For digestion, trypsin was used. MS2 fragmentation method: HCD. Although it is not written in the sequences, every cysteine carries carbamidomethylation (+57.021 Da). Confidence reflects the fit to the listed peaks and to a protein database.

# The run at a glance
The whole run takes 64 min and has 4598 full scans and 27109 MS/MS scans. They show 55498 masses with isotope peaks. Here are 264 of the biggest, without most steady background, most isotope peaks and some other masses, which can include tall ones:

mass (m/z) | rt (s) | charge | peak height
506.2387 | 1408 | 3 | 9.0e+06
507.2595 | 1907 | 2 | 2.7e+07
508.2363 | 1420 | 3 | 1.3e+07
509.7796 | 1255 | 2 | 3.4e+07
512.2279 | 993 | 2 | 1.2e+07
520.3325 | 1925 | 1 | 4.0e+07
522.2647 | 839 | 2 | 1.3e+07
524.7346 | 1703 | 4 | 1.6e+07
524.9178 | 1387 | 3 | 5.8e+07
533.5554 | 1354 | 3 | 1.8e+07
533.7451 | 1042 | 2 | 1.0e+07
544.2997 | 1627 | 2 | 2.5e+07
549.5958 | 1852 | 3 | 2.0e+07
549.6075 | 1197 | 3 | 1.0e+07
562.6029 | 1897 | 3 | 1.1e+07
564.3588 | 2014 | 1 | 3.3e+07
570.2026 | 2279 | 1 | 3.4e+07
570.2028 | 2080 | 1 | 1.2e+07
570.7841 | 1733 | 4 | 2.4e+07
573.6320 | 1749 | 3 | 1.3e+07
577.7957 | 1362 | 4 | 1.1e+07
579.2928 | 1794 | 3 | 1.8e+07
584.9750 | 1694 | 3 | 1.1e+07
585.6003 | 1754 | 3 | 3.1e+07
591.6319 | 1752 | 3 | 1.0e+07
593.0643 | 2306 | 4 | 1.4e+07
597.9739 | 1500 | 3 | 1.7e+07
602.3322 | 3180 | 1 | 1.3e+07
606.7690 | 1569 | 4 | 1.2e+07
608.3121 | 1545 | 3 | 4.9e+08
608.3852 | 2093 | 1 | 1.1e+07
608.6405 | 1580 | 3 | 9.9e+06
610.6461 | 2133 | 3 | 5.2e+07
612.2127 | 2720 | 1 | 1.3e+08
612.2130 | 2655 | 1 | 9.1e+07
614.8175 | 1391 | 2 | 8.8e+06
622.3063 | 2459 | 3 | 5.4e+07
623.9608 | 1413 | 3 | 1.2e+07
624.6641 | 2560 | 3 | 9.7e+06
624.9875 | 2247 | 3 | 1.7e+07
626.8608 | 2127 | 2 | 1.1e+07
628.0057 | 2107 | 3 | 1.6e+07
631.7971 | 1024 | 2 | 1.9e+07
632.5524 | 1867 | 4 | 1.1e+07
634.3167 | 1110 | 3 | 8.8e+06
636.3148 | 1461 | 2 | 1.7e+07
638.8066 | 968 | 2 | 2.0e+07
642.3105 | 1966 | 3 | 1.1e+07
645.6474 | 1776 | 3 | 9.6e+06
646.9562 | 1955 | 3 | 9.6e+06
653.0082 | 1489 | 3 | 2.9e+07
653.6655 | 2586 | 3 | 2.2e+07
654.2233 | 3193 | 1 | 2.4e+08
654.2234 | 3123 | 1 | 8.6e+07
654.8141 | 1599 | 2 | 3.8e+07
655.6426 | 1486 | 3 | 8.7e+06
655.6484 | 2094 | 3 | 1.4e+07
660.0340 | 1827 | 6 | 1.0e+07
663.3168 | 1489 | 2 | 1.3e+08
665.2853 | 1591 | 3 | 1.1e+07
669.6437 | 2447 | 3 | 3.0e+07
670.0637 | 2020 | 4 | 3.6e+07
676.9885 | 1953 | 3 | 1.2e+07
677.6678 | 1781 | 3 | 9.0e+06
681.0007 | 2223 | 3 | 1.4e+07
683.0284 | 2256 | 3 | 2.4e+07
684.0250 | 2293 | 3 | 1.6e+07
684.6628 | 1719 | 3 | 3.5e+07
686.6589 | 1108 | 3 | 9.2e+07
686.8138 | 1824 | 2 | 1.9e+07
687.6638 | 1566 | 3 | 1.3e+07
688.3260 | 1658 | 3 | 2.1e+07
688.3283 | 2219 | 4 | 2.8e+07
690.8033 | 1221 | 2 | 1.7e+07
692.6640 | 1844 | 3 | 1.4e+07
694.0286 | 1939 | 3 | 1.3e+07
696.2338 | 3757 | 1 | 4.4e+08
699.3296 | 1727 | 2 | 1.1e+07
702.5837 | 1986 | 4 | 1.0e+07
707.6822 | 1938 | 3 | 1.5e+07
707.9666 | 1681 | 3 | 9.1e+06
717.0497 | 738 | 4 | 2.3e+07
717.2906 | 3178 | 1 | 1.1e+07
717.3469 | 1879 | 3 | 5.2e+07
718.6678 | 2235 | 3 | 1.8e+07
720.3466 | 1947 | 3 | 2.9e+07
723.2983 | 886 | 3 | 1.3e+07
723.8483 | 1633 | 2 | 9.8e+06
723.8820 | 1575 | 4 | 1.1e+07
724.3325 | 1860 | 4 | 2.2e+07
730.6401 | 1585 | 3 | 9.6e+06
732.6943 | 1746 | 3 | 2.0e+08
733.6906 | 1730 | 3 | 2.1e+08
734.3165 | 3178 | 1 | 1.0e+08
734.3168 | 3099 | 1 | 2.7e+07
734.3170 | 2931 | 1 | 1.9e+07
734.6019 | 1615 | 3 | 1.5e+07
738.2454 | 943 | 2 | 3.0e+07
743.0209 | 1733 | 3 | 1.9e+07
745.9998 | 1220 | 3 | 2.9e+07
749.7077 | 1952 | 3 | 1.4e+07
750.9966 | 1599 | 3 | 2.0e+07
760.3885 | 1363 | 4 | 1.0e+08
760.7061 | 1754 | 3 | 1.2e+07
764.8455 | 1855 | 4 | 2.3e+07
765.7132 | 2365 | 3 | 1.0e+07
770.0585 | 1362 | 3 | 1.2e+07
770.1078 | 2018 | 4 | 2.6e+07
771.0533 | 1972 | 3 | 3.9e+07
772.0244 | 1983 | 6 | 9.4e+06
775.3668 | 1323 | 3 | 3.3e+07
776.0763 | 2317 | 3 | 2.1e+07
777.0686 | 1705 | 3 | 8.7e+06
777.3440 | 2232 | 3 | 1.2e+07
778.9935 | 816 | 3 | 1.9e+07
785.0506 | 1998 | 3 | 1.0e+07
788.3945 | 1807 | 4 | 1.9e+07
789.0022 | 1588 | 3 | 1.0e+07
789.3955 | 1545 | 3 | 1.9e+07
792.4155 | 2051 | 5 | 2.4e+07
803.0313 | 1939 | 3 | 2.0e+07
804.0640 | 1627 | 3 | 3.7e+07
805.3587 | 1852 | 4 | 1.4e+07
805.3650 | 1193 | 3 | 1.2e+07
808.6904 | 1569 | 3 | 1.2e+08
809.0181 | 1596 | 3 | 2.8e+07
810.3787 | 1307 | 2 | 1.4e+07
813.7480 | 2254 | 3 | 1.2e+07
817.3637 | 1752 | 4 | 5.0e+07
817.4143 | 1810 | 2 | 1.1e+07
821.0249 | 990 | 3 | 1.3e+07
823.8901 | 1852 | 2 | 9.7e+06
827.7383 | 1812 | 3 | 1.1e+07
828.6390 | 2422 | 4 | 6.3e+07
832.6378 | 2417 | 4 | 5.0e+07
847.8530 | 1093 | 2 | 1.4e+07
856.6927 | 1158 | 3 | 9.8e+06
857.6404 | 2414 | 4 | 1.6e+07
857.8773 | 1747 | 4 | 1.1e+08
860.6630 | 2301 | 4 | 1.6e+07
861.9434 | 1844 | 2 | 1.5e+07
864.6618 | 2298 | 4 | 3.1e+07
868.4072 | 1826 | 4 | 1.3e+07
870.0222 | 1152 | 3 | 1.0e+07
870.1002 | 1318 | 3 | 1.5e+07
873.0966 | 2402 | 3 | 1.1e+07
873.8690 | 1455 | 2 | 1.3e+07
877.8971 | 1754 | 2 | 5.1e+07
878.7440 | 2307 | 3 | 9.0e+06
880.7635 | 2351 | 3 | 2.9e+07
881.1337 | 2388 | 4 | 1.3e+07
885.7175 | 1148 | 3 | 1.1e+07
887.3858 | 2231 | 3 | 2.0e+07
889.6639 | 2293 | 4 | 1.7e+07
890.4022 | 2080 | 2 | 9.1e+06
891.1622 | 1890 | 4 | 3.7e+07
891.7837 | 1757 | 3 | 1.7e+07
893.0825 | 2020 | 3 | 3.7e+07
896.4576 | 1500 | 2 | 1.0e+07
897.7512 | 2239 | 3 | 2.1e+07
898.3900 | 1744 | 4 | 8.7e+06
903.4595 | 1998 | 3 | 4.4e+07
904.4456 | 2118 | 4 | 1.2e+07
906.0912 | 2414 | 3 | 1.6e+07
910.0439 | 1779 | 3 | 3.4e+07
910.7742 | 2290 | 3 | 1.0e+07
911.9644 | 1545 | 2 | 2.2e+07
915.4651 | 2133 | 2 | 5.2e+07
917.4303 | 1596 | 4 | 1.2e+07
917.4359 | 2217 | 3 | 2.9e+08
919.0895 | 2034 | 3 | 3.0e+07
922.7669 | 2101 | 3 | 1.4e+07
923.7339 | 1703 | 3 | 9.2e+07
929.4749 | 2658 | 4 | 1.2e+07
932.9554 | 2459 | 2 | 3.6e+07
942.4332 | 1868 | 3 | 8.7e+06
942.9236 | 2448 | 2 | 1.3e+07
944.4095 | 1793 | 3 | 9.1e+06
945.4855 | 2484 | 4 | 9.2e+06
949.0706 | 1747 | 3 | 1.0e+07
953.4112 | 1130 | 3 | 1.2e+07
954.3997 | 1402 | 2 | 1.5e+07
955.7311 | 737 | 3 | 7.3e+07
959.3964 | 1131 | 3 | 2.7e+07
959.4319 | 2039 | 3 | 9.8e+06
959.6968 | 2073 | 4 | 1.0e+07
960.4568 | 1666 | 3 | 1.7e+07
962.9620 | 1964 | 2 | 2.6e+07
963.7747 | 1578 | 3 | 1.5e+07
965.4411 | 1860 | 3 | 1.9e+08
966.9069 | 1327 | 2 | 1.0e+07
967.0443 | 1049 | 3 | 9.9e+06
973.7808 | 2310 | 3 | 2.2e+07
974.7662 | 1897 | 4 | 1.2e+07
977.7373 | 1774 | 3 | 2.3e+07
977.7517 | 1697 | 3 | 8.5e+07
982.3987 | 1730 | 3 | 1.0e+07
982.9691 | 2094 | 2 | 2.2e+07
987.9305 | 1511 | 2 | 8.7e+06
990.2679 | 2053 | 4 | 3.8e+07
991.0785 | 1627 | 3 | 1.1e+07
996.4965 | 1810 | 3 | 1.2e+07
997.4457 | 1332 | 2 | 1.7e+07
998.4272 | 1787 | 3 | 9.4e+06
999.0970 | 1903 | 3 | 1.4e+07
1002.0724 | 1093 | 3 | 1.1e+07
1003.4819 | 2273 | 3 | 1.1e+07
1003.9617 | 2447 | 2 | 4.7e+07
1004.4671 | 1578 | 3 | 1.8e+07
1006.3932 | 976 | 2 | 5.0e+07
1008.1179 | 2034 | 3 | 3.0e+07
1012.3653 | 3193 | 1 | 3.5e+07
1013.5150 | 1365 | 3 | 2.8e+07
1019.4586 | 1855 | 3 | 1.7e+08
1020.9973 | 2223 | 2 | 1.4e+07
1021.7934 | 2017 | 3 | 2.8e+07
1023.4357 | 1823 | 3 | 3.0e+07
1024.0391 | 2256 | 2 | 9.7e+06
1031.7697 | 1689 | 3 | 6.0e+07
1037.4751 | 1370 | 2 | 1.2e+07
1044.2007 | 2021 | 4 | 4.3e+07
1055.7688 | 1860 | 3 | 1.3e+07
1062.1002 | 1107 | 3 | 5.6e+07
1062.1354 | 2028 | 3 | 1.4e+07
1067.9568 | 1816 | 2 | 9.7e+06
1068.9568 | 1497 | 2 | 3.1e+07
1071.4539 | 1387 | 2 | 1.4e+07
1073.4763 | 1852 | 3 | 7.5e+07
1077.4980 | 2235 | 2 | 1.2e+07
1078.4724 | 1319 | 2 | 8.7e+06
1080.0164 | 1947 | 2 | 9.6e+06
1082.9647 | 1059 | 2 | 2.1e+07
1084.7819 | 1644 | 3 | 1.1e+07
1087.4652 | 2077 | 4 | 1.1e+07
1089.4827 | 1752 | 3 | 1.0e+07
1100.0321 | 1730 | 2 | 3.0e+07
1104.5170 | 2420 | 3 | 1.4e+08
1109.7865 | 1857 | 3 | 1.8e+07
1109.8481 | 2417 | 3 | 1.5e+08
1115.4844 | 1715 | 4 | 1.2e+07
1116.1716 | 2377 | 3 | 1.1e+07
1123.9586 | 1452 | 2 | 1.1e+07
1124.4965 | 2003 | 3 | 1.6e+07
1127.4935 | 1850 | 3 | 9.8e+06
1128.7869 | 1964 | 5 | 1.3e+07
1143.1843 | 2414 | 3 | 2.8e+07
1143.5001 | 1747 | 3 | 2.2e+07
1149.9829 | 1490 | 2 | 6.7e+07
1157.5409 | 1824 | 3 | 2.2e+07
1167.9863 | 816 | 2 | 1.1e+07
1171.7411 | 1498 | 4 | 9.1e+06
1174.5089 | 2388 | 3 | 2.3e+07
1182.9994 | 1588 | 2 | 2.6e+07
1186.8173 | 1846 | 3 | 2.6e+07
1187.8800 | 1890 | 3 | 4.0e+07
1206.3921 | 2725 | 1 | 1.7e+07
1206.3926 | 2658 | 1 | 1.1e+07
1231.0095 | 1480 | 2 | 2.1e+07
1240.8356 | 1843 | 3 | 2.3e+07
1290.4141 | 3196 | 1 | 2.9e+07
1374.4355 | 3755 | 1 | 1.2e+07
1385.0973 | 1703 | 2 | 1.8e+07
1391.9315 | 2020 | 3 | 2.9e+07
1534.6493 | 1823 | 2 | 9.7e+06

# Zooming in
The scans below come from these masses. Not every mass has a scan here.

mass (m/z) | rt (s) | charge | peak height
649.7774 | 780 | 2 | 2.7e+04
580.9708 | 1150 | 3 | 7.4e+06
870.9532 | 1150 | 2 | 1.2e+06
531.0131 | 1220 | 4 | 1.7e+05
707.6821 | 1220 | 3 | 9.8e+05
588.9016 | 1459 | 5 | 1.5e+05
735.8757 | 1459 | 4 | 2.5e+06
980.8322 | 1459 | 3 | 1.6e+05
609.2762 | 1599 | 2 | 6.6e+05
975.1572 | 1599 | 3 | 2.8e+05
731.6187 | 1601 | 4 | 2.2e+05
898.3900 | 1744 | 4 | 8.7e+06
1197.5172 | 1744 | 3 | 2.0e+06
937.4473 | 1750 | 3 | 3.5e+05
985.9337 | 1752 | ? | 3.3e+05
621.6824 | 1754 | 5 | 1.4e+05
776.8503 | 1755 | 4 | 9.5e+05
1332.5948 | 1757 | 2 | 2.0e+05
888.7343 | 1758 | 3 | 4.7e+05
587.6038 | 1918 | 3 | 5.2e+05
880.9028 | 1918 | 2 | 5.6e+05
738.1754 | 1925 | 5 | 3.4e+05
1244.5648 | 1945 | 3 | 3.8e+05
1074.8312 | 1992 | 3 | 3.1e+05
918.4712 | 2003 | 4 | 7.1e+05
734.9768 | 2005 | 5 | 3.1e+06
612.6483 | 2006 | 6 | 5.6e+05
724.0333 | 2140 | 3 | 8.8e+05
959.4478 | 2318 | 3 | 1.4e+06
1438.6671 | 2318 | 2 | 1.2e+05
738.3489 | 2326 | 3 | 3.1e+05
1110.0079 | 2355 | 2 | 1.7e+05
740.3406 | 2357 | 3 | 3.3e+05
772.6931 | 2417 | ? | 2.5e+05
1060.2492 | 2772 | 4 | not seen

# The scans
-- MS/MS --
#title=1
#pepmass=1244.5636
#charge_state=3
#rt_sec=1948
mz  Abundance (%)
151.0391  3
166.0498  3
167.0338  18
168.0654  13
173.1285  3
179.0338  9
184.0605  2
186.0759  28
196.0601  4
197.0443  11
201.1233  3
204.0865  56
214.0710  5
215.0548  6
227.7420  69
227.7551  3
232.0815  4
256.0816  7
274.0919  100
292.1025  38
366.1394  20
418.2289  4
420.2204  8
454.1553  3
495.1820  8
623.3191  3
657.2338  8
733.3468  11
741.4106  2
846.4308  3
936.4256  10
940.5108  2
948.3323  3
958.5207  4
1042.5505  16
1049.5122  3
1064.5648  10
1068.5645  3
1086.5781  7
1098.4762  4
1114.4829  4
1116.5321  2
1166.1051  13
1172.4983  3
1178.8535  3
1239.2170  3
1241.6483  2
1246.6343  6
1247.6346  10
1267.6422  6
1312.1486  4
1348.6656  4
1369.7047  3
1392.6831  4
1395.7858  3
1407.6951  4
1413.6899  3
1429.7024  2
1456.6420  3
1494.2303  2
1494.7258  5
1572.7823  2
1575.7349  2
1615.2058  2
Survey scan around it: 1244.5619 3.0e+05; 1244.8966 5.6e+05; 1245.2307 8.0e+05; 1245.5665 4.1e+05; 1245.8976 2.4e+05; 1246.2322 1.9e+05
Peptide call: TVLTGTSVQAQPVLPTDSASR + O-linked sugar of composition HexNAc2Hex2NeuAc3 (+1603.551 Da) (site open), very likely
Annotated peaks: NeuAc-H2O 274.0919 | HexNAc 204.0865 | NeuAc 292.1025 | HexNAc-H2O 186.0759 | HexHexNAc 366.1394 | y10 1042.5505 | HexNAc-2H2O 168.0654 | Y1 2+ 1166.1051 | y7 733.3468 | Y0 2+ 1064.5648 | y4 420.2204 | HexHexNAcNeuAc 657.2338 | b11 1086.5781 | b10 958.5207 | b14 1395.7858 | a2 173.1285 | b11-H2O 1068.5645 | y13 1369.7047 | b2 201.1233 | y8 846.4308 | b8-H2O 741.4106 | y12 1241.6483 | b10-H2O 940.5108

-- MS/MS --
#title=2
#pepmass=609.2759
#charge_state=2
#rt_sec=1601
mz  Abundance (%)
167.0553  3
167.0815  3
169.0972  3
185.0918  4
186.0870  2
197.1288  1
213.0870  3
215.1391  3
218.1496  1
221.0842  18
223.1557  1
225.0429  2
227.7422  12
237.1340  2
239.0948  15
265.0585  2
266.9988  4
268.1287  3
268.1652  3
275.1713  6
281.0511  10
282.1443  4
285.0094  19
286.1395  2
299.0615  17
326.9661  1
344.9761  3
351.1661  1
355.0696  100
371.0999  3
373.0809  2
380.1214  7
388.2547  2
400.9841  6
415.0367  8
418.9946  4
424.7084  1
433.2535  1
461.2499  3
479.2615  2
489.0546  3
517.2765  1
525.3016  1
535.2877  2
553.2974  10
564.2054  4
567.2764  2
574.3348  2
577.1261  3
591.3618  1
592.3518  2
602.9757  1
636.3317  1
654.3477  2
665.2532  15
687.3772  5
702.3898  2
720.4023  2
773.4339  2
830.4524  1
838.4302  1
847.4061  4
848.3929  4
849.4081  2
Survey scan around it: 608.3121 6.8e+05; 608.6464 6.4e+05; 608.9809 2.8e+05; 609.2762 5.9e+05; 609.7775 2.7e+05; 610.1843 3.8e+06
Peptide call: PSTPAVTPSPS[+79.9663]P, likely
Annotated peaks: y6 665.2532 | b6 553.2974 | y3 380.1214 | y3-H3PO4 282.1443 | b2 185.0918 | y5 564.2054 | b3-H2O 268.1287 | b2-H2O 167.0815 | b7 654.3477 | b3 286.1395 | b6-H2O 535.2877 | y2-H2O 265.0585 | y6-H3PO4 567.2764 | b9 838.4302 | a6 525.3016 | b7-H2O 636.3317

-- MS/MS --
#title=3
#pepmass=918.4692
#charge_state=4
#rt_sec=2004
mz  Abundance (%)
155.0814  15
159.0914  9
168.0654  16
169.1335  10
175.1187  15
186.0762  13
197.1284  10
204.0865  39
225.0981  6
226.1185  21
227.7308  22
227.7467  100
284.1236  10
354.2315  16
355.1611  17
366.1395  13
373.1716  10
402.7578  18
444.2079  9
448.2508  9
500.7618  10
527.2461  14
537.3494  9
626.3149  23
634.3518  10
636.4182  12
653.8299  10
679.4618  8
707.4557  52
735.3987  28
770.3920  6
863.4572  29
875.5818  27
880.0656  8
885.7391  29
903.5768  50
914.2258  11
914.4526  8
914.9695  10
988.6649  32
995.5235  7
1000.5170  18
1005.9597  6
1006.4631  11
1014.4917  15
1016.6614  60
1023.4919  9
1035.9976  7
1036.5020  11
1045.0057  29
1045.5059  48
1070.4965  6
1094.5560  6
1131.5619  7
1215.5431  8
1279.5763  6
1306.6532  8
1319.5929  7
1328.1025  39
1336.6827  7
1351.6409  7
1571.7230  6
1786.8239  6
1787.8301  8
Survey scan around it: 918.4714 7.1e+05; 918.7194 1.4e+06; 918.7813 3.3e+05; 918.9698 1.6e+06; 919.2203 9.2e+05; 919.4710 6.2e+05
Peptide call: RPGIIVAPVLPGAYQQSHSQGYGYMHQTSVSSVR, near certain
Annotated peaks: b10 1016.6614 | b7 707.4557 | b9 903.5768 | y29 3+ 1045.5059 | y24 2+ 1328.1025 | a10 988.6649 | y24 3+ 885.7391 | y8 863.4572 | y7 735.3987 | a9 875.5818 | int(PGA) 226.1185 | y9 1000.5170 | b8 2+ 402.7578 | b7 2+ 354.2315 | y1 175.1187 | int(PG) 155.0814 | b6 636.4182 | y18 2+ iso1 1006.4631 | int(PV-CO) 169.1335 | int(PV) 197.1284 | y9 2+ 500.7618 | y6 634.3518 | y4 448.2508 | b5 537.3494 | y21 2+ 1215.5431 | y16 iso1 1787.8301 | a7 679.4618 | y12 1351.6409 | y24-NH3 2+ 1319.5929 | y10 1131.5619 | y16 1786.8239 | y18 2+ 1005.9597 | int(SH) 225.0981 | y14 1571.7230 | y23 2+ 1279.5763

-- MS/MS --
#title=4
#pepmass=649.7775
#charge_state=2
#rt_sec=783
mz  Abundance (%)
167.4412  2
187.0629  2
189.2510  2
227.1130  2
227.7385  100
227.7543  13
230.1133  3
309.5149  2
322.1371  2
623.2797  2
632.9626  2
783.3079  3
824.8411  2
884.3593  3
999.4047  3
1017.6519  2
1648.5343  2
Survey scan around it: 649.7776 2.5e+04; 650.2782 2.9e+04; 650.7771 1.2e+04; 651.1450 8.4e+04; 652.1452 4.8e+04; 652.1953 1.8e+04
Peptide call: AGATNTCTQCSK, very likely
Annotated peaks: y6 783.3079 | y7 884.3593 | y5 623.2797

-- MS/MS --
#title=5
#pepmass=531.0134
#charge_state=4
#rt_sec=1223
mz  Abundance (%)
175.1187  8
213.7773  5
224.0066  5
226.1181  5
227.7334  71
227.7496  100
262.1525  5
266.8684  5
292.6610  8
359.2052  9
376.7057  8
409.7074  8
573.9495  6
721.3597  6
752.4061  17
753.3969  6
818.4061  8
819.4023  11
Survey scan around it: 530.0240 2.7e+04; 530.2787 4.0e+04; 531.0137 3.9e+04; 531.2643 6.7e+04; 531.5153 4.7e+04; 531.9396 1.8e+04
Peptide call: EAERPAAGTADTQAPAPQPSR, very likely
Annotated peaks: y7 752.4061 | y3 359.2052 | y17 2+ 818.4061 | y1 175.1187 | y7 2+ 376.7057 | y5 2+ 292.6610 | y2 262.1525

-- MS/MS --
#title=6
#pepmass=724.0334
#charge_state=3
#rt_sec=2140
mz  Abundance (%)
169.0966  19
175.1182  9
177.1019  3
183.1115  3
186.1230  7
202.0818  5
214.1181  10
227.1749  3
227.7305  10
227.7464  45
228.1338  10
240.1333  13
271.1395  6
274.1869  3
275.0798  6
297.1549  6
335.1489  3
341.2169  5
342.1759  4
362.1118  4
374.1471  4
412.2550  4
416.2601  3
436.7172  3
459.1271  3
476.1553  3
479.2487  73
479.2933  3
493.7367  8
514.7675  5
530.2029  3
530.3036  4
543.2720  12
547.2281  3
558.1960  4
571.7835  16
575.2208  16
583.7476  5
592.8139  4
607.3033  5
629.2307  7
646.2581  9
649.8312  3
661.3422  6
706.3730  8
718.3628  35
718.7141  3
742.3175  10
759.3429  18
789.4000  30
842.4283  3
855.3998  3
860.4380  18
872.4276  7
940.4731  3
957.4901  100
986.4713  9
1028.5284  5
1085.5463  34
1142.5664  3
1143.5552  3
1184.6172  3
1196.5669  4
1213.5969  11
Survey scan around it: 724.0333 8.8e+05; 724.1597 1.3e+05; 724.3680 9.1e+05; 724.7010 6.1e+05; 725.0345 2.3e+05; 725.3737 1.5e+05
Peptide call: SNCNVAIINVGAPAAGMNAAVR, near certain
Annotated peaks: y10 957.4901 | y10 2+ 479.2487 | y7 718.3628 | b10 1085.5463 | y8 789.4000 | int(AP) 169.0966 | y9 860.4380 | b7 759.3429 | b5 575.2208 | int(APA) 240.1333 | b12 1213.5969 | int(NV) 214.1181 | b7-NH3 742.3175 | int(IN) 228.1338 | y1 175.1182 | b6 646.2581 | b9 986.4713 | y15 2+ 706.3730 | b8 872.4276 | b6-NH3 629.2307 | int(NV-CO) 186.1230 | int(GAPA) 297.1549 | int(NC) 275.0798 | y6 661.3422 | int(NVG) 271.1395 | b2 202.0818 | y11 2+ 514.7675 | y11 1028.5284 | int(IIN) 341.2169 | int(NVGA) 342.1759 | y5 530.3036 | b5-NH3 558.1960 | b12-NH3 1196.5669 | y13 2+ 592.8139 | b3 362.1118 | int(CNV) 374.1471 | int(AIIN) 412.2550 | y4 416.2601 | b8-NH3 855.3998 | int(II) 227.1749 | y13 1184.6172 | b4-NH3 459.1271 | a5 547.2281 | b4 476.1553 | y2 274.1869 | y14 2+ 649.8312 | b11 1142.5664

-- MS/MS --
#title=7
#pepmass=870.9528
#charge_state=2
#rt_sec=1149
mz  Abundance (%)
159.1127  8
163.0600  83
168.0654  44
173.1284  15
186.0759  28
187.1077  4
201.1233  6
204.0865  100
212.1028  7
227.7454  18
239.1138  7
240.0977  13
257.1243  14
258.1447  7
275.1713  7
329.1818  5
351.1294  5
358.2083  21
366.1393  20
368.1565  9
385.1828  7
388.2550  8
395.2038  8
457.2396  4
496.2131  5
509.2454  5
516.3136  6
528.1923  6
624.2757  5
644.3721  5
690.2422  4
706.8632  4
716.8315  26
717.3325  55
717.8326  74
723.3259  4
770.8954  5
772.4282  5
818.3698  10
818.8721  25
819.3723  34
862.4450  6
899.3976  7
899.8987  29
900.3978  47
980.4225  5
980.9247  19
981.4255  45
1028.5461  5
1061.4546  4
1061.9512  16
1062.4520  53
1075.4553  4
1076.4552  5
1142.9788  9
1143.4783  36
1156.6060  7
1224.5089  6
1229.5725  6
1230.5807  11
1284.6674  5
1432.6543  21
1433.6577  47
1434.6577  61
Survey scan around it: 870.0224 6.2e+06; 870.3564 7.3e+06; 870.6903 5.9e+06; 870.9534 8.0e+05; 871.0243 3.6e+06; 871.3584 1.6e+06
Peptide call: SLQQQQQQQQQLQK, very likely
Annotated peaks: a2 173.1284 | y3 388.2550 | y9 1156.6060 | y2-NH3 258.1447 | y2 275.1713 | precursor-NH3 2+ 862.4450 | y4 516.3136 | b2 201.1233 | y8 1028.5461 | y6 772.4282 | y10 1284.6674 | b3 329.1818 | y5 644.3721 | y12 2+ 770.8954 | y11 2+ 706.8632 | b4 457.2396

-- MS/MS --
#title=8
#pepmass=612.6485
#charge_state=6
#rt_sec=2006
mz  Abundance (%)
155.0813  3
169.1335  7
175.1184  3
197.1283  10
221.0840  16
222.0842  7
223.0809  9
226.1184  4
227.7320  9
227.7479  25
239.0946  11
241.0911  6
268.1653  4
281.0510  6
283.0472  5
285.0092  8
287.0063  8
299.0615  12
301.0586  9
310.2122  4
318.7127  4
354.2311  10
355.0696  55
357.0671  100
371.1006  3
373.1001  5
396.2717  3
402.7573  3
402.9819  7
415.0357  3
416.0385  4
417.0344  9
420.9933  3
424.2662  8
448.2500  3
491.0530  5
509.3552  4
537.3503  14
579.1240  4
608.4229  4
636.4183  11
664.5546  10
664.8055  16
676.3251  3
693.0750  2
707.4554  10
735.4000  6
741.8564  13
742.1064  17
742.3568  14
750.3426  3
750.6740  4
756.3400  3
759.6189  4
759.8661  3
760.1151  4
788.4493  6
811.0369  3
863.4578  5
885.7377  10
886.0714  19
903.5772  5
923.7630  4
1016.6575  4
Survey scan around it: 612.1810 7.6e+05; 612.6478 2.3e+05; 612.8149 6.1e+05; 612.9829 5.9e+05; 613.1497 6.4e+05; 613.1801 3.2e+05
The same neutral mass as scan 3, at another charge and at about the same time. Shared peaks include scan 3's b8 2+, b9, b10, y1, y4, y7, y8 and y24 3+.
Peptide call: RPGIIVAPVLPGAYQQSHSQGYGYMHQTSVSSVR, very likely
Annotated peaks: y24 3+ iso1 886.0714 | b5 537.3503 | b6 636.4183 | b7 2+ 354.2311 | b7 707.4554 | y24 3+ 885.7377 | b4 424.2662 | y7 735.4000 | b9 903.5772 | y8 863.4578 | b10 1016.6575 | b6 2+ 318.7127 | a6 608.4229 | a5 509.3552 | y4 448.2500 | y20 3+ 756.3400 | y12 2+ 676.3251 | b8 2+ 402.7573 | y1 175.1184 | a4 396.2717

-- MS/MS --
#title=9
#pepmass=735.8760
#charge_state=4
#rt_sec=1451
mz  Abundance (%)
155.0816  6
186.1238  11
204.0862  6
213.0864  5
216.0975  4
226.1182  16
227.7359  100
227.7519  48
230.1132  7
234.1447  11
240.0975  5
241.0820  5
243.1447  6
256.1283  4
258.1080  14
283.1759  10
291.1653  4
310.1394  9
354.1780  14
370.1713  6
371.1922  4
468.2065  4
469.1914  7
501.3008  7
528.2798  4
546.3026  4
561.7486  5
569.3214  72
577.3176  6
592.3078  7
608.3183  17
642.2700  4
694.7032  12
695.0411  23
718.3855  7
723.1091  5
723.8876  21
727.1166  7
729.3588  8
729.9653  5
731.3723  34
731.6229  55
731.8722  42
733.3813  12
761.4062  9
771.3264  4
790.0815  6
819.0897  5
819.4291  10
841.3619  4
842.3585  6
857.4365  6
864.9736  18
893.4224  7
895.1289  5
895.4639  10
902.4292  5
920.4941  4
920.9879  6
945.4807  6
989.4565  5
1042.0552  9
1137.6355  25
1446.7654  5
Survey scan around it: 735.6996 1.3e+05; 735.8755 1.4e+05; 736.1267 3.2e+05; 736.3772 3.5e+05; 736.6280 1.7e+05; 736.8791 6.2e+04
Peptide call: QELDSSQAPQQPGKPPDPGRPTQPGLSK, very likely
Annotated peaks: y11 2+ 569.3214 | precursor-NH3 4+ 731.6229 | precursor-NH3 4+ iso1 731.8722 | precursor-H2O 4+ 731.3723 | y11 1137.6355 | y20 3+ iso1 695.0411 | y14 2+ 723.8876 | y17 2+ 864.9736 | int(PQ) 226.1182 | b2 258.1080 | int(PQQ) 354.1780 | y20 3+ 694.7032 | int(GK) 186.1238 | y2 234.1447 | y24 3+ iso1 819.4291 | y26 3+ iso1 895.4639 | int(PGK) 283.1759 | int(PPD) 310.1394 | y21 3+ 718.3855 | b17-H2O 2+ 893.4224 | y5 501.3008 | int(PGKPPD) 592.3078 | b4-NH3 469.1914 | a2 230.1132 | b8-NH3 842.3585 | y23 3+ 790.0815 | y25 3+ 857.4365 | y18-NH3 2+ iso1 920.9879 | int(PG) 155.0816 | y14 1446.7654 | b2-H2O 240.0975 | y26 3+ 895.1289 | b2-NH3 241.0820 | y24 3+ 819.0897 | int(PD) 213.0864 | b17 2+ 902.4292 | y18-NH3 2+ 920.4941 | b6-H2O 642.2700 | int(SQ) 216.0975 | b3 371.1922 | b4-H2O 468.2065 | b8-H2O 841.3619

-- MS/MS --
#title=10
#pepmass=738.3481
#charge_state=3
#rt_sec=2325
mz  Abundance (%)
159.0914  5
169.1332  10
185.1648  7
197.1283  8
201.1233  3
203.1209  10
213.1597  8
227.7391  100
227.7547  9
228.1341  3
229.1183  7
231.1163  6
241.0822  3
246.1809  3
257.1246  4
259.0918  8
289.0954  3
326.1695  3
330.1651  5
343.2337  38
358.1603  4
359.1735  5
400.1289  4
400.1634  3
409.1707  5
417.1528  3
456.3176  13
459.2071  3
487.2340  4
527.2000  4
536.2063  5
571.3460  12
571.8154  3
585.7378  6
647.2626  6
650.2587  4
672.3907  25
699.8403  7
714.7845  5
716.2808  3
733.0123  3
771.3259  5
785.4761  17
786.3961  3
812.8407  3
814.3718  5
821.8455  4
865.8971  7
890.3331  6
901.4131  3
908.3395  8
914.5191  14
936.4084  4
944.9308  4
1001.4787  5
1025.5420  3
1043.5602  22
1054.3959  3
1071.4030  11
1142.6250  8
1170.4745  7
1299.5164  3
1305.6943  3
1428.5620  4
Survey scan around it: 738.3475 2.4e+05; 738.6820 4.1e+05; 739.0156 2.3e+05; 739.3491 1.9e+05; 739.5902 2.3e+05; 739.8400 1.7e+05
Peptide call: MVQQCCTYVEEITDLPVK, near certain
Annotated peaks: y3 343.2337 | y6 672.3907 | y9 1043.5602 | y7 785.4761 | y8 914.5191 | y4 456.3176 | y5 571.3460 | b8 1071.4030 | int(PV-CO) 169.1332 | a2 203.1209 | int(EE) 259.0918 | int(PV) 197.1283 | y10 1142.6250 | b7 908.3395 | int(VE) 229.1183 | b9 1170.4745 | b2 231.1163 | b7-H2O 890.3331 | b5 647.2626 | b3 359.1735 | int(ITD) 330.1651 | b11 1428.5620 | b4 487.2340 | int(QQ) 257.1246 | int(VEE) 358.1603 | int(EE-H2O) 241.0822 | b10 1299.5164 | int(EITD) 459.2071 | int(QQC) 417.1528 | int(VE-CO) 201.1233 | int(QC) 289.0954 | int(DLP) 326.1695 | y10 2+ 571.8154 | y9-H2O 1025.5420 | y11 1305.6943 | y2 246.1809 | int(VQ) 228.1341

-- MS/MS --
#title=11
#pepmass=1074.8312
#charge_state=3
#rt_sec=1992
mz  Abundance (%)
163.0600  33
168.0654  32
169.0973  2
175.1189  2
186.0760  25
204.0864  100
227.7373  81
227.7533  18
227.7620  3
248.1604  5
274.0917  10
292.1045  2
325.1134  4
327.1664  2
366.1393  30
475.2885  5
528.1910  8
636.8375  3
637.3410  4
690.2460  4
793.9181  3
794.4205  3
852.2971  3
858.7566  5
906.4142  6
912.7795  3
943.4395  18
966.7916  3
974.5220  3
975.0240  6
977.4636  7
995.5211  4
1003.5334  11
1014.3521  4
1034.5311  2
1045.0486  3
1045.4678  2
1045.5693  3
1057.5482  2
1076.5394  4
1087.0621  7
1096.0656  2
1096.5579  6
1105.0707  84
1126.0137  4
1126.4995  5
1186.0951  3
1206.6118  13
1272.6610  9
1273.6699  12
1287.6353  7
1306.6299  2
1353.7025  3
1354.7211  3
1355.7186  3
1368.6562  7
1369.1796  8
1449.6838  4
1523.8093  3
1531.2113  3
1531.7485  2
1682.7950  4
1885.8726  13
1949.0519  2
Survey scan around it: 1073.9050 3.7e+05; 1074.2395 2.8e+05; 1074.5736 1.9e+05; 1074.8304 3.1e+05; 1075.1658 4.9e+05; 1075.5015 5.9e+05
Peptide call: unassigned

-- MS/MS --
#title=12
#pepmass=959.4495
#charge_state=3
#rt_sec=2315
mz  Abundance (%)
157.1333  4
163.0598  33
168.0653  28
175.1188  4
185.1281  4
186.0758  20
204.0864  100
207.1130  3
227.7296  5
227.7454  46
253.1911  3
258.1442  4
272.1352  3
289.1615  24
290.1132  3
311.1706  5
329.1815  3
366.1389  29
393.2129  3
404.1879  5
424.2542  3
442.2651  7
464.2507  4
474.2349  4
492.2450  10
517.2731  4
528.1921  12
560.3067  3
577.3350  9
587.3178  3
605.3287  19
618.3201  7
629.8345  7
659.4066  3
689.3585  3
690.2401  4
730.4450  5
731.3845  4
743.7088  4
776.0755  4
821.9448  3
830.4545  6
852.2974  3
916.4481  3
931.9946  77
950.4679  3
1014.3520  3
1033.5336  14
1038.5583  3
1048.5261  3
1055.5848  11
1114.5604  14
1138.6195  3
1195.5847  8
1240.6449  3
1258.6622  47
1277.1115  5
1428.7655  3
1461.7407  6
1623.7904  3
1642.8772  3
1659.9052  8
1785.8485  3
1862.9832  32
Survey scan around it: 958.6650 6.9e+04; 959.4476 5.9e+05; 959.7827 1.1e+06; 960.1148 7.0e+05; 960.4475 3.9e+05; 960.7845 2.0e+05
Peptide call: LAYSGIPLN[+1216.4229]LTLDNR, very likely
Annotated peaks: HexNAc 204.0864 | Y1 2+ 931.9946 | Y1 1862.9832 | HexHexNAc 366.1389 | HexNAc-2H2O 168.0653 | y2 289.1615 | HexNAc-H2O 186.0758 | b6 605.3287 | Y2 2+ 1033.5336 | Y3 2+ 1114.5604 | Hex2HexNAc 528.1921 | y9 1055.5848 | b5 492.2450 | a6 577.3350 | Y0 1659.9052 | Y4 2+ 1195.5847 | y5 618.3201 | int(LNLT) 442.2651 | Y0 2+ 830.4545 | int(NLT-H2O) 311.1706 | y3 404.1879 | a2 157.1333 | b5-H2O 474.2349 | y4 517.2731 | y1 175.1188 | b2 185.1281 | int(SGI) 258.1442 | a5 464.2507 | int(NLT) 329.1815 | b6-H2O 587.3178 | y9-NH3 1038.5583 | Y2 3+ 689.3585 | y2-NH3 272.1352

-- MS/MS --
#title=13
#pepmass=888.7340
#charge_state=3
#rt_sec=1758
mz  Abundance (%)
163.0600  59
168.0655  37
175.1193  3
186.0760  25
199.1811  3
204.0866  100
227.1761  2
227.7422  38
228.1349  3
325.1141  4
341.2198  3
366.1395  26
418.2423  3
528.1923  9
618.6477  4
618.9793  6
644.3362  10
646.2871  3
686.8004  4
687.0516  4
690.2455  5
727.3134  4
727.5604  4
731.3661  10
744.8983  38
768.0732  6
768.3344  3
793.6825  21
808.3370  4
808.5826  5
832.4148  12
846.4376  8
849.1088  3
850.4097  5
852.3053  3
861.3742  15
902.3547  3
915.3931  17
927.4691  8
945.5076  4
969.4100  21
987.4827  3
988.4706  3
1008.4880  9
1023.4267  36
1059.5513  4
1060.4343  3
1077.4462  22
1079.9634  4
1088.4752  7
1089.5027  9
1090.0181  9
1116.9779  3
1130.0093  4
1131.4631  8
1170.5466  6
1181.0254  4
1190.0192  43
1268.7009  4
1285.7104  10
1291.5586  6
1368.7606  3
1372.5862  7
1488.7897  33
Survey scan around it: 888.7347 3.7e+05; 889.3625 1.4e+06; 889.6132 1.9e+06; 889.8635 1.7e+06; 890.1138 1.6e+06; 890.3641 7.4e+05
Peptide call: LLN[+1378.4757]LTSPEATAR, very likely
Annotated peaks: HexNAc 204.0866 | Y1 2+ 744.8983 | HexNAc-2H2O 168.0655 | Y1 1488.7897 | HexHexNAc 366.1395 | HexNAc-H2O 186.0760 | y8 832.4148 | y6 644.3362 | y7 731.3661 | Y0 1285.7104 | Y5 2+ 1089.5027 | Y4 2+ 1008.4880 | Hex2HexNAc 528.1923 | Y3 2+ 927.4691 | Y2 2+ 846.4376 | Y3 3+ iso1 618.9793 | y9 945.5076 | y10 1059.5513 | Y3 3+ 618.6477 | a2 199.1811 | y1 175.1193 | b3 341.2198 | int(LN) 228.1349 | y4 418.2423 | b2 227.1761

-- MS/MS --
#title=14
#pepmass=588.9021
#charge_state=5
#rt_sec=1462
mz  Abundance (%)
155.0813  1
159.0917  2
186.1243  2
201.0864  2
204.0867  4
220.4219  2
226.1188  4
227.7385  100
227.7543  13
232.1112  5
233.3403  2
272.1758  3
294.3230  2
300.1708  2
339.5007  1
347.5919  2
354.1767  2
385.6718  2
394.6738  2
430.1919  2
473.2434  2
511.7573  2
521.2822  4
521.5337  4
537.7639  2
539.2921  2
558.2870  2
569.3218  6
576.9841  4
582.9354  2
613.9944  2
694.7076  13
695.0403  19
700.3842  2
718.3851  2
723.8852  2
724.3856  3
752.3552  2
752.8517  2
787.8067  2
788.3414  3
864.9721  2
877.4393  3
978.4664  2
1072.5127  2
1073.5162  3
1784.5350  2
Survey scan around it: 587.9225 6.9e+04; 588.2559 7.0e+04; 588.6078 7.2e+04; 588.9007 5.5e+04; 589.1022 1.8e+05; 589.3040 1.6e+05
Same neutral mass as scan 9, at another charge and at about the same time. Shared peaks include scan 9's y11 2+, y14 2+, y17 2+, y20 3+ and y21 3+.
Peptide call: QELDSSQAPQQPGKPPDPGRPTQPGLSK, toss-up
Annotated peaks: y20 3+ iso1 695.0403 | y20 3+ 694.7076 | y11 2+ 569.3218 | y17 3+ 576.9841 | b7 788.3414 | y14 2+ iso1 724.3856 | y17 2+ 864.9721 | y21 3+ 718.3851 | y14 2+ 723.8852

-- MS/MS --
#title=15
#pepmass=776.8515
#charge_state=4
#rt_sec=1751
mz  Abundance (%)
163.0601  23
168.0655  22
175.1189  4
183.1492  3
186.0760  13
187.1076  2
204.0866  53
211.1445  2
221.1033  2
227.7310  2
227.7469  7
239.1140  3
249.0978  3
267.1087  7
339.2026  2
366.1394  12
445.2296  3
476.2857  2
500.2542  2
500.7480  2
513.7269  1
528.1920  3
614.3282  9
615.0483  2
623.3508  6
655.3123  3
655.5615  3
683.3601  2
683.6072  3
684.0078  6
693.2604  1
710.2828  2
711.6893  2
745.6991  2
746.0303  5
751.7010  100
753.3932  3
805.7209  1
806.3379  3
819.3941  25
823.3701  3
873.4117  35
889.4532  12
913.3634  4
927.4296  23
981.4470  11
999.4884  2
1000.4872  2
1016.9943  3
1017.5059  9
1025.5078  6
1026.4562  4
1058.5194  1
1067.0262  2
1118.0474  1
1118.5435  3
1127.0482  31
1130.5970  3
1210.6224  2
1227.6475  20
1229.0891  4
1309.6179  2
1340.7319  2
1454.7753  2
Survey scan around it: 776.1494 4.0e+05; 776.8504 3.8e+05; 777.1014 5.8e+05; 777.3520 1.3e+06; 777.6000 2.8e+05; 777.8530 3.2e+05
Peptide call: HEN[+1054.3700]NTNLPIQHEFSLTR, very likely
Annotated peaks: Y1 3+ 751.7010 | HexNAc 204.0866 | Y3 3+ 873.4117 | Y1 2+ 1127.0482 | Y2 3+ 819.3941 | Y4 3+ 927.4296 | HexNAc-2H2O 168.0655 | y10 1227.6475 | HexNAc-H2O 186.0760 | y7 889.4532 | HexHexNAc 366.1394 | Y5 3+ 981.4470 | y8 1017.5059 | y10 2+ 614.3282 | b2 267.1087 | y5 623.3508 | Y0 2+ 1025.5078 | Y0 3+ 684.0078 | y1 175.1189 | y7 2+ 445.2296 | b7 823.3701 | a2 239.1140 | b7-NH3 806.3379 | Y3 4+ 655.3123 | y9 1130.5970 | int(LP-CO) 183.1492 | Y3 4+ iso1 655.5615 | Hex2HexNAc 528.1920 | b2-H2O 249.0978 | y4 476.2857 | y11 1340.7319 | int(PIQ) 339.2026 | b6 710.2828 | y8-NH3 1000.4872 | y8-H2O 2+ 500.2542 | y10-NH3 1210.6224 | y8-NH3 2+ 500.7480 | int(LP) 211.1445 | Y3 2+ 1309.6179 | y12 1454.7753 | b6-NH3 693.2604

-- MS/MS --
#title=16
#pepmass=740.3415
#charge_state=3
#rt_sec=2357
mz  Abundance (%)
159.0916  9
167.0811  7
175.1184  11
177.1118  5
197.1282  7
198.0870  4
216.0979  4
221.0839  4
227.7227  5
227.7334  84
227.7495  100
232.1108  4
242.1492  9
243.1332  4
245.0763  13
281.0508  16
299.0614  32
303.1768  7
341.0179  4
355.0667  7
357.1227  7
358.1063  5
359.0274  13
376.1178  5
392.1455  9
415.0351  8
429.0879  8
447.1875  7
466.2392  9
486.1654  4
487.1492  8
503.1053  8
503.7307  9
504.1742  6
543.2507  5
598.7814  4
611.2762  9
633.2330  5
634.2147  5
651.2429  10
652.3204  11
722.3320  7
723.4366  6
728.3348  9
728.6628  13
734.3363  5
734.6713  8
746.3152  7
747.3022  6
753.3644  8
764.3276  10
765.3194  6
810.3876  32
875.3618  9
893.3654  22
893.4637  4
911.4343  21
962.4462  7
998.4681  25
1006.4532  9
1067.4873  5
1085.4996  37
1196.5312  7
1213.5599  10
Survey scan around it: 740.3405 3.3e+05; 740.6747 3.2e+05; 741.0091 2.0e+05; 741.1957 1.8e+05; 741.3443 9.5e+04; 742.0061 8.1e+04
Peptide call: QMDEFIEIQSSTGTWYQR, near certain
Annotated peaks: y9 1085.4996 | y6 810.3876 | y8 998.4681 | b7 893.3654 | y7 911.4343 | int(DE) 245.0763 | y1 175.1184 | y4 652.3204 | b6 764.3276 | y10 1213.5599 | b5 651.2429 | int(IQ) 242.1492 | int(DEF) 392.1455 | b8 1006.4532 | imm(W) 159.0916 | b7-H2O 875.3618 | y3 466.2392 | y5 753.3644 | b4-NH3 487.1492 | precursor-H2O 3+ iso1 734.6713 | b3-H2O 357.1227 | y2 303.1768 | y10-NH3 1196.5312 | b6-H2O 746.3152 | b4 504.1742 | b6-NH3 747.3022 | y9 2+ 543.2507 | y9-H2O 1067.4873 | b5-H2O 633.2330 | int(MDE) 376.1178 | b5-NH3 634.2147 | b3-NH3 358.1063 | precursor-H2O 3+ 734.3363 | int(QS-H2O) 198.0870 | b4-H2O 486.1654 | int(IE) 243.1332 | int(QS) 216.0979 | a2 232.1108

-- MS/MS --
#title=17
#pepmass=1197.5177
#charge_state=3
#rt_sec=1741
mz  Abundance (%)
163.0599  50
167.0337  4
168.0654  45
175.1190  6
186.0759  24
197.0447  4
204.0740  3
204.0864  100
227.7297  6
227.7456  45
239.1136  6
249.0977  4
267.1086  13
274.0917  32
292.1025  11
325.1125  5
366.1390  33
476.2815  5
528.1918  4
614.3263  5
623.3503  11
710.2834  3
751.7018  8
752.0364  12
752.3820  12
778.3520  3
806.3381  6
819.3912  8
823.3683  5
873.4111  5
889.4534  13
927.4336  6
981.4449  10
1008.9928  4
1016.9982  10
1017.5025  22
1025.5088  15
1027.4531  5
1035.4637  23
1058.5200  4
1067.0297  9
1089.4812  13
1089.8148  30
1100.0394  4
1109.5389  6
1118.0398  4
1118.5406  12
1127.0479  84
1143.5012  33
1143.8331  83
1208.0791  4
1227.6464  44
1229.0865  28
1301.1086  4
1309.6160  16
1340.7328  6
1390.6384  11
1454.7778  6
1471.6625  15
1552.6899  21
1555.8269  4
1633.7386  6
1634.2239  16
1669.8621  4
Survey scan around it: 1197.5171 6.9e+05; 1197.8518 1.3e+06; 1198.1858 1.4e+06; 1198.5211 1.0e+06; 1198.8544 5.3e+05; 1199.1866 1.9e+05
Peptide call: HENNTNLPIQHEFSLTR carrying about 1541 Da of N-glycan of unsettled composition, very likely
Annotated peaks: HexNAc 204.0864 | Y1 2+ 1127.0479 | HexNAc-2H2O 168.0654 | y10 1227.6464 | HexHexNAc 366.1390 | HexNAc-H2O 186.0759 | y8 1017.5025 | Y3 2+ 1309.6160 | Y0 2+ 1025.5088 | Y5 2+ 1471.6625 | b2 267.1086 | y7 889.4534 | Y1 3+ iso1 752.0364 | Y4 2+ 1390.6384 | y5 623.3503 | Y5 3+ 981.4449 | Y2 3+ 819.3912 | Y1 3+ 751.7018 | Y4 3+ 927.4336 | y1 175.1190 | y12 1454.7778 | b7-NH3 806.3381 | y11 1340.7328 | a2 239.1136 | b7 823.3683 | y4 476.2815 | Y3 3+ 873.4111 | y10 2+ 614.3263 | y13 1555.8269 | b2-H2O 249.0977 | y14 1669.8621 | Hex2HexNAc 528.1918 | b6 710.2834

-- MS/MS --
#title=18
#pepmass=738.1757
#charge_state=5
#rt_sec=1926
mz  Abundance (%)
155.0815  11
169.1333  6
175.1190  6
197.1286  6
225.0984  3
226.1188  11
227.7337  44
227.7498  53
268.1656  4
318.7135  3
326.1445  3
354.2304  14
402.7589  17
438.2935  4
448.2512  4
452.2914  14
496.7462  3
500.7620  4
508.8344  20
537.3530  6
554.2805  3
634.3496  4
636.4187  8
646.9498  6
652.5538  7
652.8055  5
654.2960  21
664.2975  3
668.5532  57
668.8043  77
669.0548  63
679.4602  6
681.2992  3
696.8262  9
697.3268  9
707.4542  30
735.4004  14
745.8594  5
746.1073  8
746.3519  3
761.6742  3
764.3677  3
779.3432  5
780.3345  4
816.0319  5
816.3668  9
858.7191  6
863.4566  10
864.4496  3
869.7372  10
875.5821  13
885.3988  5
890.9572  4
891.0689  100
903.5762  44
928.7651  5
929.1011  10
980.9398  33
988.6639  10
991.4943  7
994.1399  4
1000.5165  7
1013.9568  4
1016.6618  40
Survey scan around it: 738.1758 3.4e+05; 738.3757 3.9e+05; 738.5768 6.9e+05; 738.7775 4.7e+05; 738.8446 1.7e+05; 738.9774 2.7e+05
Relative to scan 3, this peptide measures about 15.99 Da heavier. Recurring here: that scan's b10, y1, y4, y6, y7, y8, y9 and y9 2+. Shifted by that mass, divided by the ion's charge: that scan's y18 2+ to 1013.9568, y24 3+ to 891.0689.
Peptide call: RPGIIVAPVLPGAYQQSHSQGYGYM[+15.9949]HQTSVSSVR, very likely
Annotated peaks: y24 3+ 891.0689 | b9 903.5762 | b10 1016.6618 | b7 707.4542 | b10 2+ 508.8344 | b8 2+ 402.7589 | y7 735.4004 | b9 2+ 452.2914 | b7 2+ 354.2304 | a9 875.5821 | int(PGA) 226.1188 | int(PG) 155.0815 | y8 863.4566 | a10 988.6639 | y25 3+ iso1 929.1011 | y21 3+ iso1 816.3668 | b6 636.4187 | y9 1000.5165 | int(PV) 197.1286 | y1 175.1190 | int(PV-CO) 169.1333 | b5 537.3530 | y23 3+ 858.7191 | a7 679.4602 | y21 3+ 816.0319 | y25 3+ 928.7651 | y18 2+ 1013.9568 | y6 634.3496 | y4 448.2512 | y9 2+ 500.7620 | y27 3+ 994.1399 | int(PGI) 268.1656 | int(SH) 225.0984 | y20 3+ 761.6742 | b6 2+ 318.7135

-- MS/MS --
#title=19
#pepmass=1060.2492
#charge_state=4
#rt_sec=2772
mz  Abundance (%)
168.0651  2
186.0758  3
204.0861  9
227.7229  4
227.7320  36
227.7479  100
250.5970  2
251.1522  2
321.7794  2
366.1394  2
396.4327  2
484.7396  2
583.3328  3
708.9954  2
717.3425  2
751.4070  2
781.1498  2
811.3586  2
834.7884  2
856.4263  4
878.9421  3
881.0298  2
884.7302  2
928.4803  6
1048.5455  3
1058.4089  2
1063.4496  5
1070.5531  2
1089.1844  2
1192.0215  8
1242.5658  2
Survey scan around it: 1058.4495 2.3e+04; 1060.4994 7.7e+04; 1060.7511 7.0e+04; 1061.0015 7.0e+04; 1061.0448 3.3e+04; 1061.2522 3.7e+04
Peptide call: ISESTAQNYAHLSIAGLVGSIDNDFCGTDMTIGTDSALHR, toss-up
Annotated peaks: y22 2+ 1192.0215 | b18 2+ 928.4803 | y19 2+ 1063.4496 | y8 856.4263 | y5 583.3328 | b21-NH3 2+ 1048.5455 | b17 2+ 878.9421 | y10 1070.5531 | y25 3+ 884.7302 | b7 717.3425

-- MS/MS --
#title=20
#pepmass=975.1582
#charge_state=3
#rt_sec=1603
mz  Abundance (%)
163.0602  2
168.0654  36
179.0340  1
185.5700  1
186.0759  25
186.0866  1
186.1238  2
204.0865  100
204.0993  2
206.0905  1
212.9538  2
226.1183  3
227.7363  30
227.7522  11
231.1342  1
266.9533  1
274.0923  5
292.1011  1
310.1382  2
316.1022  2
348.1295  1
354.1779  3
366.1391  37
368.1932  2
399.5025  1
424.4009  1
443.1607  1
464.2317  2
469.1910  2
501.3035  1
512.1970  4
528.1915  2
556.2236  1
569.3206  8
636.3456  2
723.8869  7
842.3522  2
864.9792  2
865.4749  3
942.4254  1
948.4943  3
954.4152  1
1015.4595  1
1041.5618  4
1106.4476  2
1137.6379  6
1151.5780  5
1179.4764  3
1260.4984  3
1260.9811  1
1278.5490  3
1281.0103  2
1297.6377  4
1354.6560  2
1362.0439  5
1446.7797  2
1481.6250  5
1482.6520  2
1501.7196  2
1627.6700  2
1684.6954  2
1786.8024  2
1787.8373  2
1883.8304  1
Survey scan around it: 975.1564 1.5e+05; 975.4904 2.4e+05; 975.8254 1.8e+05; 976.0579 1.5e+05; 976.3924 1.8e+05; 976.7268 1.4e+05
Compared with scan 9, this peptide measures about 17.02 Da lighter. The peaks in common include that scan's y5, y11, y11 2+, y14, y14 2+ and y17 2+.
Peptide call: [-17.0265]-QELDSSQAPQQPGKPPDPGRPTQPGLSK, very likely
Annotated peaks: y11 2+ 569.3206 | y14 2+ 723.8869 | y11 1137.6379 | y20 2+ 1041.5618 | y17 2+ iso1 865.4749 | y17 2+ 864.9792 | b4 469.1910 | b17 1786.8024 | y14 1446.7797 | b8 842.3522 | b5 556.2236 | y5 501.3035

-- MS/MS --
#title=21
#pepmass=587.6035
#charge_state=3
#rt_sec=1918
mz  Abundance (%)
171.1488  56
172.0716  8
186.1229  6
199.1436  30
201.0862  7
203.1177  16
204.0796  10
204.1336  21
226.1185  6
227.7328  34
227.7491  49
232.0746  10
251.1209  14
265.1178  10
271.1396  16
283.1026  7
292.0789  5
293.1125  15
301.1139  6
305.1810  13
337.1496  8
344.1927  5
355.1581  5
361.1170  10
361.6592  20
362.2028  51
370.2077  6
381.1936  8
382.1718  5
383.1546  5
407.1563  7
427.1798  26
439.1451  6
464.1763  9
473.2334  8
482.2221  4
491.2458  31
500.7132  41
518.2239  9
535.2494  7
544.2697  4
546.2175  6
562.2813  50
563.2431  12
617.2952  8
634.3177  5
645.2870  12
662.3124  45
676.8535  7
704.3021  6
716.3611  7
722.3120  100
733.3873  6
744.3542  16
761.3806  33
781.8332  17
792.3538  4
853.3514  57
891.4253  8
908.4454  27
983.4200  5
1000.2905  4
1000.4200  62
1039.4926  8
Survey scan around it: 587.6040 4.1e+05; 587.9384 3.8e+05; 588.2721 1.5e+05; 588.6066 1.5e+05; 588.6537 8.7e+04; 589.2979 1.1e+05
Peptide call: VVYENGVFMCAEGTGK, near certain
Annotated peaks: y7 722.3120 | y9 1000.4200 | y8 853.3514 | a2 171.1488 | b3 362.2028 | y6 562.2813 | b6 662.3124 | y9 2+ 500.7132 | b7 761.3806 | b4 491.2458 | b2 199.1436 | b8 908.4454 | y8 2+ 427.1798 | y2 204.1336 | y7 2+ 361.6592 | y14 2+ 781.8332 | int(NGV) 271.1396 | b7-NH3 744.3542 | int(YE) 293.1125 | y3 305.1810 | b6-NH3 645.2870 | int(YE-CO) 265.1178 | int(CAE) 361.1170 | int(CA) 232.0746 | int(CA-CO) 204.0796 | int(YENG) 464.1763 | b8-NH3 891.4253 | int(NG) 172.0716 | b9 1039.4926 | b4-H2O 473.2334 | int(YEN) 407.1563 | int(ENG-H2O) 283.1026 | int(AE) 201.0862 | y7-H2O 704.3021 | y2-H2O 186.1229 | int(ENG) 301.1139 | a7 733.3873 | int(FMC) 439.1451 | b3-H2O 344.1927 | a6 634.3177 | int(MC) 292.0789 | y6-H2O 544.2697

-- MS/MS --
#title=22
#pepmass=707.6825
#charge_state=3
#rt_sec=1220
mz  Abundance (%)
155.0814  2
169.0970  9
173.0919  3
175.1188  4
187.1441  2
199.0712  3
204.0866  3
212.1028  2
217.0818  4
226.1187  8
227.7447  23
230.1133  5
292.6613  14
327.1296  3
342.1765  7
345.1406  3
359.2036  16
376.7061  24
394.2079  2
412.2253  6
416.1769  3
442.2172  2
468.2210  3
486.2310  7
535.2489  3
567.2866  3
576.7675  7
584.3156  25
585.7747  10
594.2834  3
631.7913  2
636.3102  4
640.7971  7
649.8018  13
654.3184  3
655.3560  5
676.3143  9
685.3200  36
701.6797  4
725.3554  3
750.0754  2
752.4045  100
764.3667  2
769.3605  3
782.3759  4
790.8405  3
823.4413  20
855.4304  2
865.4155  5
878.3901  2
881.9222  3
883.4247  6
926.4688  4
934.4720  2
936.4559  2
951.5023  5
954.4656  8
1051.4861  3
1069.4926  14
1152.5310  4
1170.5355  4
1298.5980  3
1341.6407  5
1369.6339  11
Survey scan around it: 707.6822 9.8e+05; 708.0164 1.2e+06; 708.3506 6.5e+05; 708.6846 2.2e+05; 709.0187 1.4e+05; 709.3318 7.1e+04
Same neutral mass as scan 5, in a different charge state and at about the same time. Recurring here: scan 5's y1, y3, y5 2+, y7 and y7 2+.
Peptide call: EAERPAAGTADTQAPAPQPSR, near certain
Annotated peaks: y7 752.4045 | b14 2+ 685.3200 | y5 584.3156 | y7 2+ 376.7061 | y8 823.4413 | y3 359.2036 | b11 1069.4926 | y5 2+ 292.6613 | b13 2+ 649.8018 | b14 1369.6339 | b12 2+ 585.7747 | b14-H2O 2+ 676.3143 | int(PA) 169.0970 | b10 954.4656 | int(PQ) 226.1187 | b13-H2O 2+ 640.7971 | b12-H2O 2+ 576.7675 | y3-NH3 342.1765 | b4 486.2310 | b9 883.4247 | y8 2+ 412.2253 | b9-H2O 865.4155 | y9 951.5023 | int(TQ) 230.1133 | y6 655.3560 | a14 1341.6407 | a10 926.4688 | b6-H2O 636.3102 | y1 175.1188 | int(DT) 217.0818 | b12 1170.5355 | b8 782.3759 | b12-H2O 1152.5310 | precursor-H2O 3+ 701.6797 | b13 1298.5980 | b18 2+ 881.9222 | int(DTQ-H2O) 327.1296 | b16 2+ 769.3605 | int(DT-H2O) 199.0712 | b11-H2O 1051.4861 | b4-H2O 468.2210 | b6 654.3184 | int(DTQ) 345.1406 | a2 173.0919 | b7 725.3554 | y5-NH3 567.2866 | b11 2+ 535.2489 | int(ADTQ) 416.1769 | int(TQ-H2O) 212.1028 | b10-H2O 936.4559 | b9 2+ 442.2172 | int(PAPQ) 394.2079 | a9 855.4304 | b8-H2O 764.3667 | y9-NH3 934.4720

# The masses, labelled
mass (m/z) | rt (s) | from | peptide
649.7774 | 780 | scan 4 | AGATNTCTQCSK
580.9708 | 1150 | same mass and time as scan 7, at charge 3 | SLQQQQQQQQQLQK
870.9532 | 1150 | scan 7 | SLQQQQQQQQQLQK
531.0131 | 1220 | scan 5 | EAERPAAGTADTQAPAPQPSR
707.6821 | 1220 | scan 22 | EAERPAAGTADTQAPAPQPSR
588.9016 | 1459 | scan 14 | QELDSSQAPQQPGKPPDPGRPTQPGLSK (uncertain)
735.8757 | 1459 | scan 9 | QELDSSQAPQQPGKPPDPGRPTQPGLSK
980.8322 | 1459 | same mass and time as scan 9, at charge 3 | QELDSSQAPQQPGKPPDPGRPTQPGLSK
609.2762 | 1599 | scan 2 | PSTPAVTPSPS[+79.9663]P (uncertain)
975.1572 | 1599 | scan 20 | [-17.0265]-QELDSSQAPQQPGKPPDPGRPTQPGLSK
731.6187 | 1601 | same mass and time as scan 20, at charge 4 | [-17.0265]-QELDSSQAPQQPGKPPDPGRPTQPGLSK
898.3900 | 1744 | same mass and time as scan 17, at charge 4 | HENNTNLPIQHEFSLTR plus an N-glycan near 1541 Da; its composition is open
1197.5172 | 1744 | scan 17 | HENNTNLPIQHEFSLTR plus an N-glycan near 1541 Da; its composition is open
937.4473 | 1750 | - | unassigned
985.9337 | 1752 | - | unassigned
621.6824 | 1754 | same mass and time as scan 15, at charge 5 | HEN[+1054.3700]NTNLPIQHEFSLTR
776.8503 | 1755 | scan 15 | HEN[+1054.3700]NTNLPIQHEFSLTR
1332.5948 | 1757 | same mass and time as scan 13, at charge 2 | LLN[+1378.4757]LTSPEATAR
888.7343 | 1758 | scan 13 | LLN[+1378.4757]LTSPEATAR
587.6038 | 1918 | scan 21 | VVYENGVFMCAEGTGK
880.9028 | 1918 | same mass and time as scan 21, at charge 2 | VVYENGVFMCAEGTGK
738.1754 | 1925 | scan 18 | RPGIIVAPVLPGAYQQSHSQGYGYM[+15.9949]HQTSVSSVR
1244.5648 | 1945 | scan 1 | TVLTGTSVQAQPVLPTDSASR with O-linked sugar of composition HexNAc2Hex2NeuAc3 (+1603.551 Da) (unlocalised)
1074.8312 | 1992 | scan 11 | unassigned
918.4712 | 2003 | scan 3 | RPGIIVAPVLPGAYQQSHSQGYGYMHQTSVSSVR
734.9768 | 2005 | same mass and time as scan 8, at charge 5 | RPGIIVAPVLPGAYQQSHSQGYGYMHQTSVSSVR
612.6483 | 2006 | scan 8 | RPGIIVAPVLPGAYQQSHSQGYGYMHQTSVSSVR
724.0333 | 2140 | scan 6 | SNCNVAIINVGAPAAGMNAAVR
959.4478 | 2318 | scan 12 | LAYSGIPLN[+1216.4229]LTLDNR
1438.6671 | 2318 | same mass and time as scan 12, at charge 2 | LAYSGIPLN[+1216.4229]LTLDNR
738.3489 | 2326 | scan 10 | MVQQCCTYVEEITDLPVK
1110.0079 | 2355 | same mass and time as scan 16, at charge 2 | QMDEFIEIQSSTGTWYQR
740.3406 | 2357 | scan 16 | QMDEFIEIQSSTGTWYQR
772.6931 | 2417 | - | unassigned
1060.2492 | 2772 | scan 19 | ISESTAQNYAHLSIAGLVGSIDNDFCGTDMTIGTDSALHR (uncertain)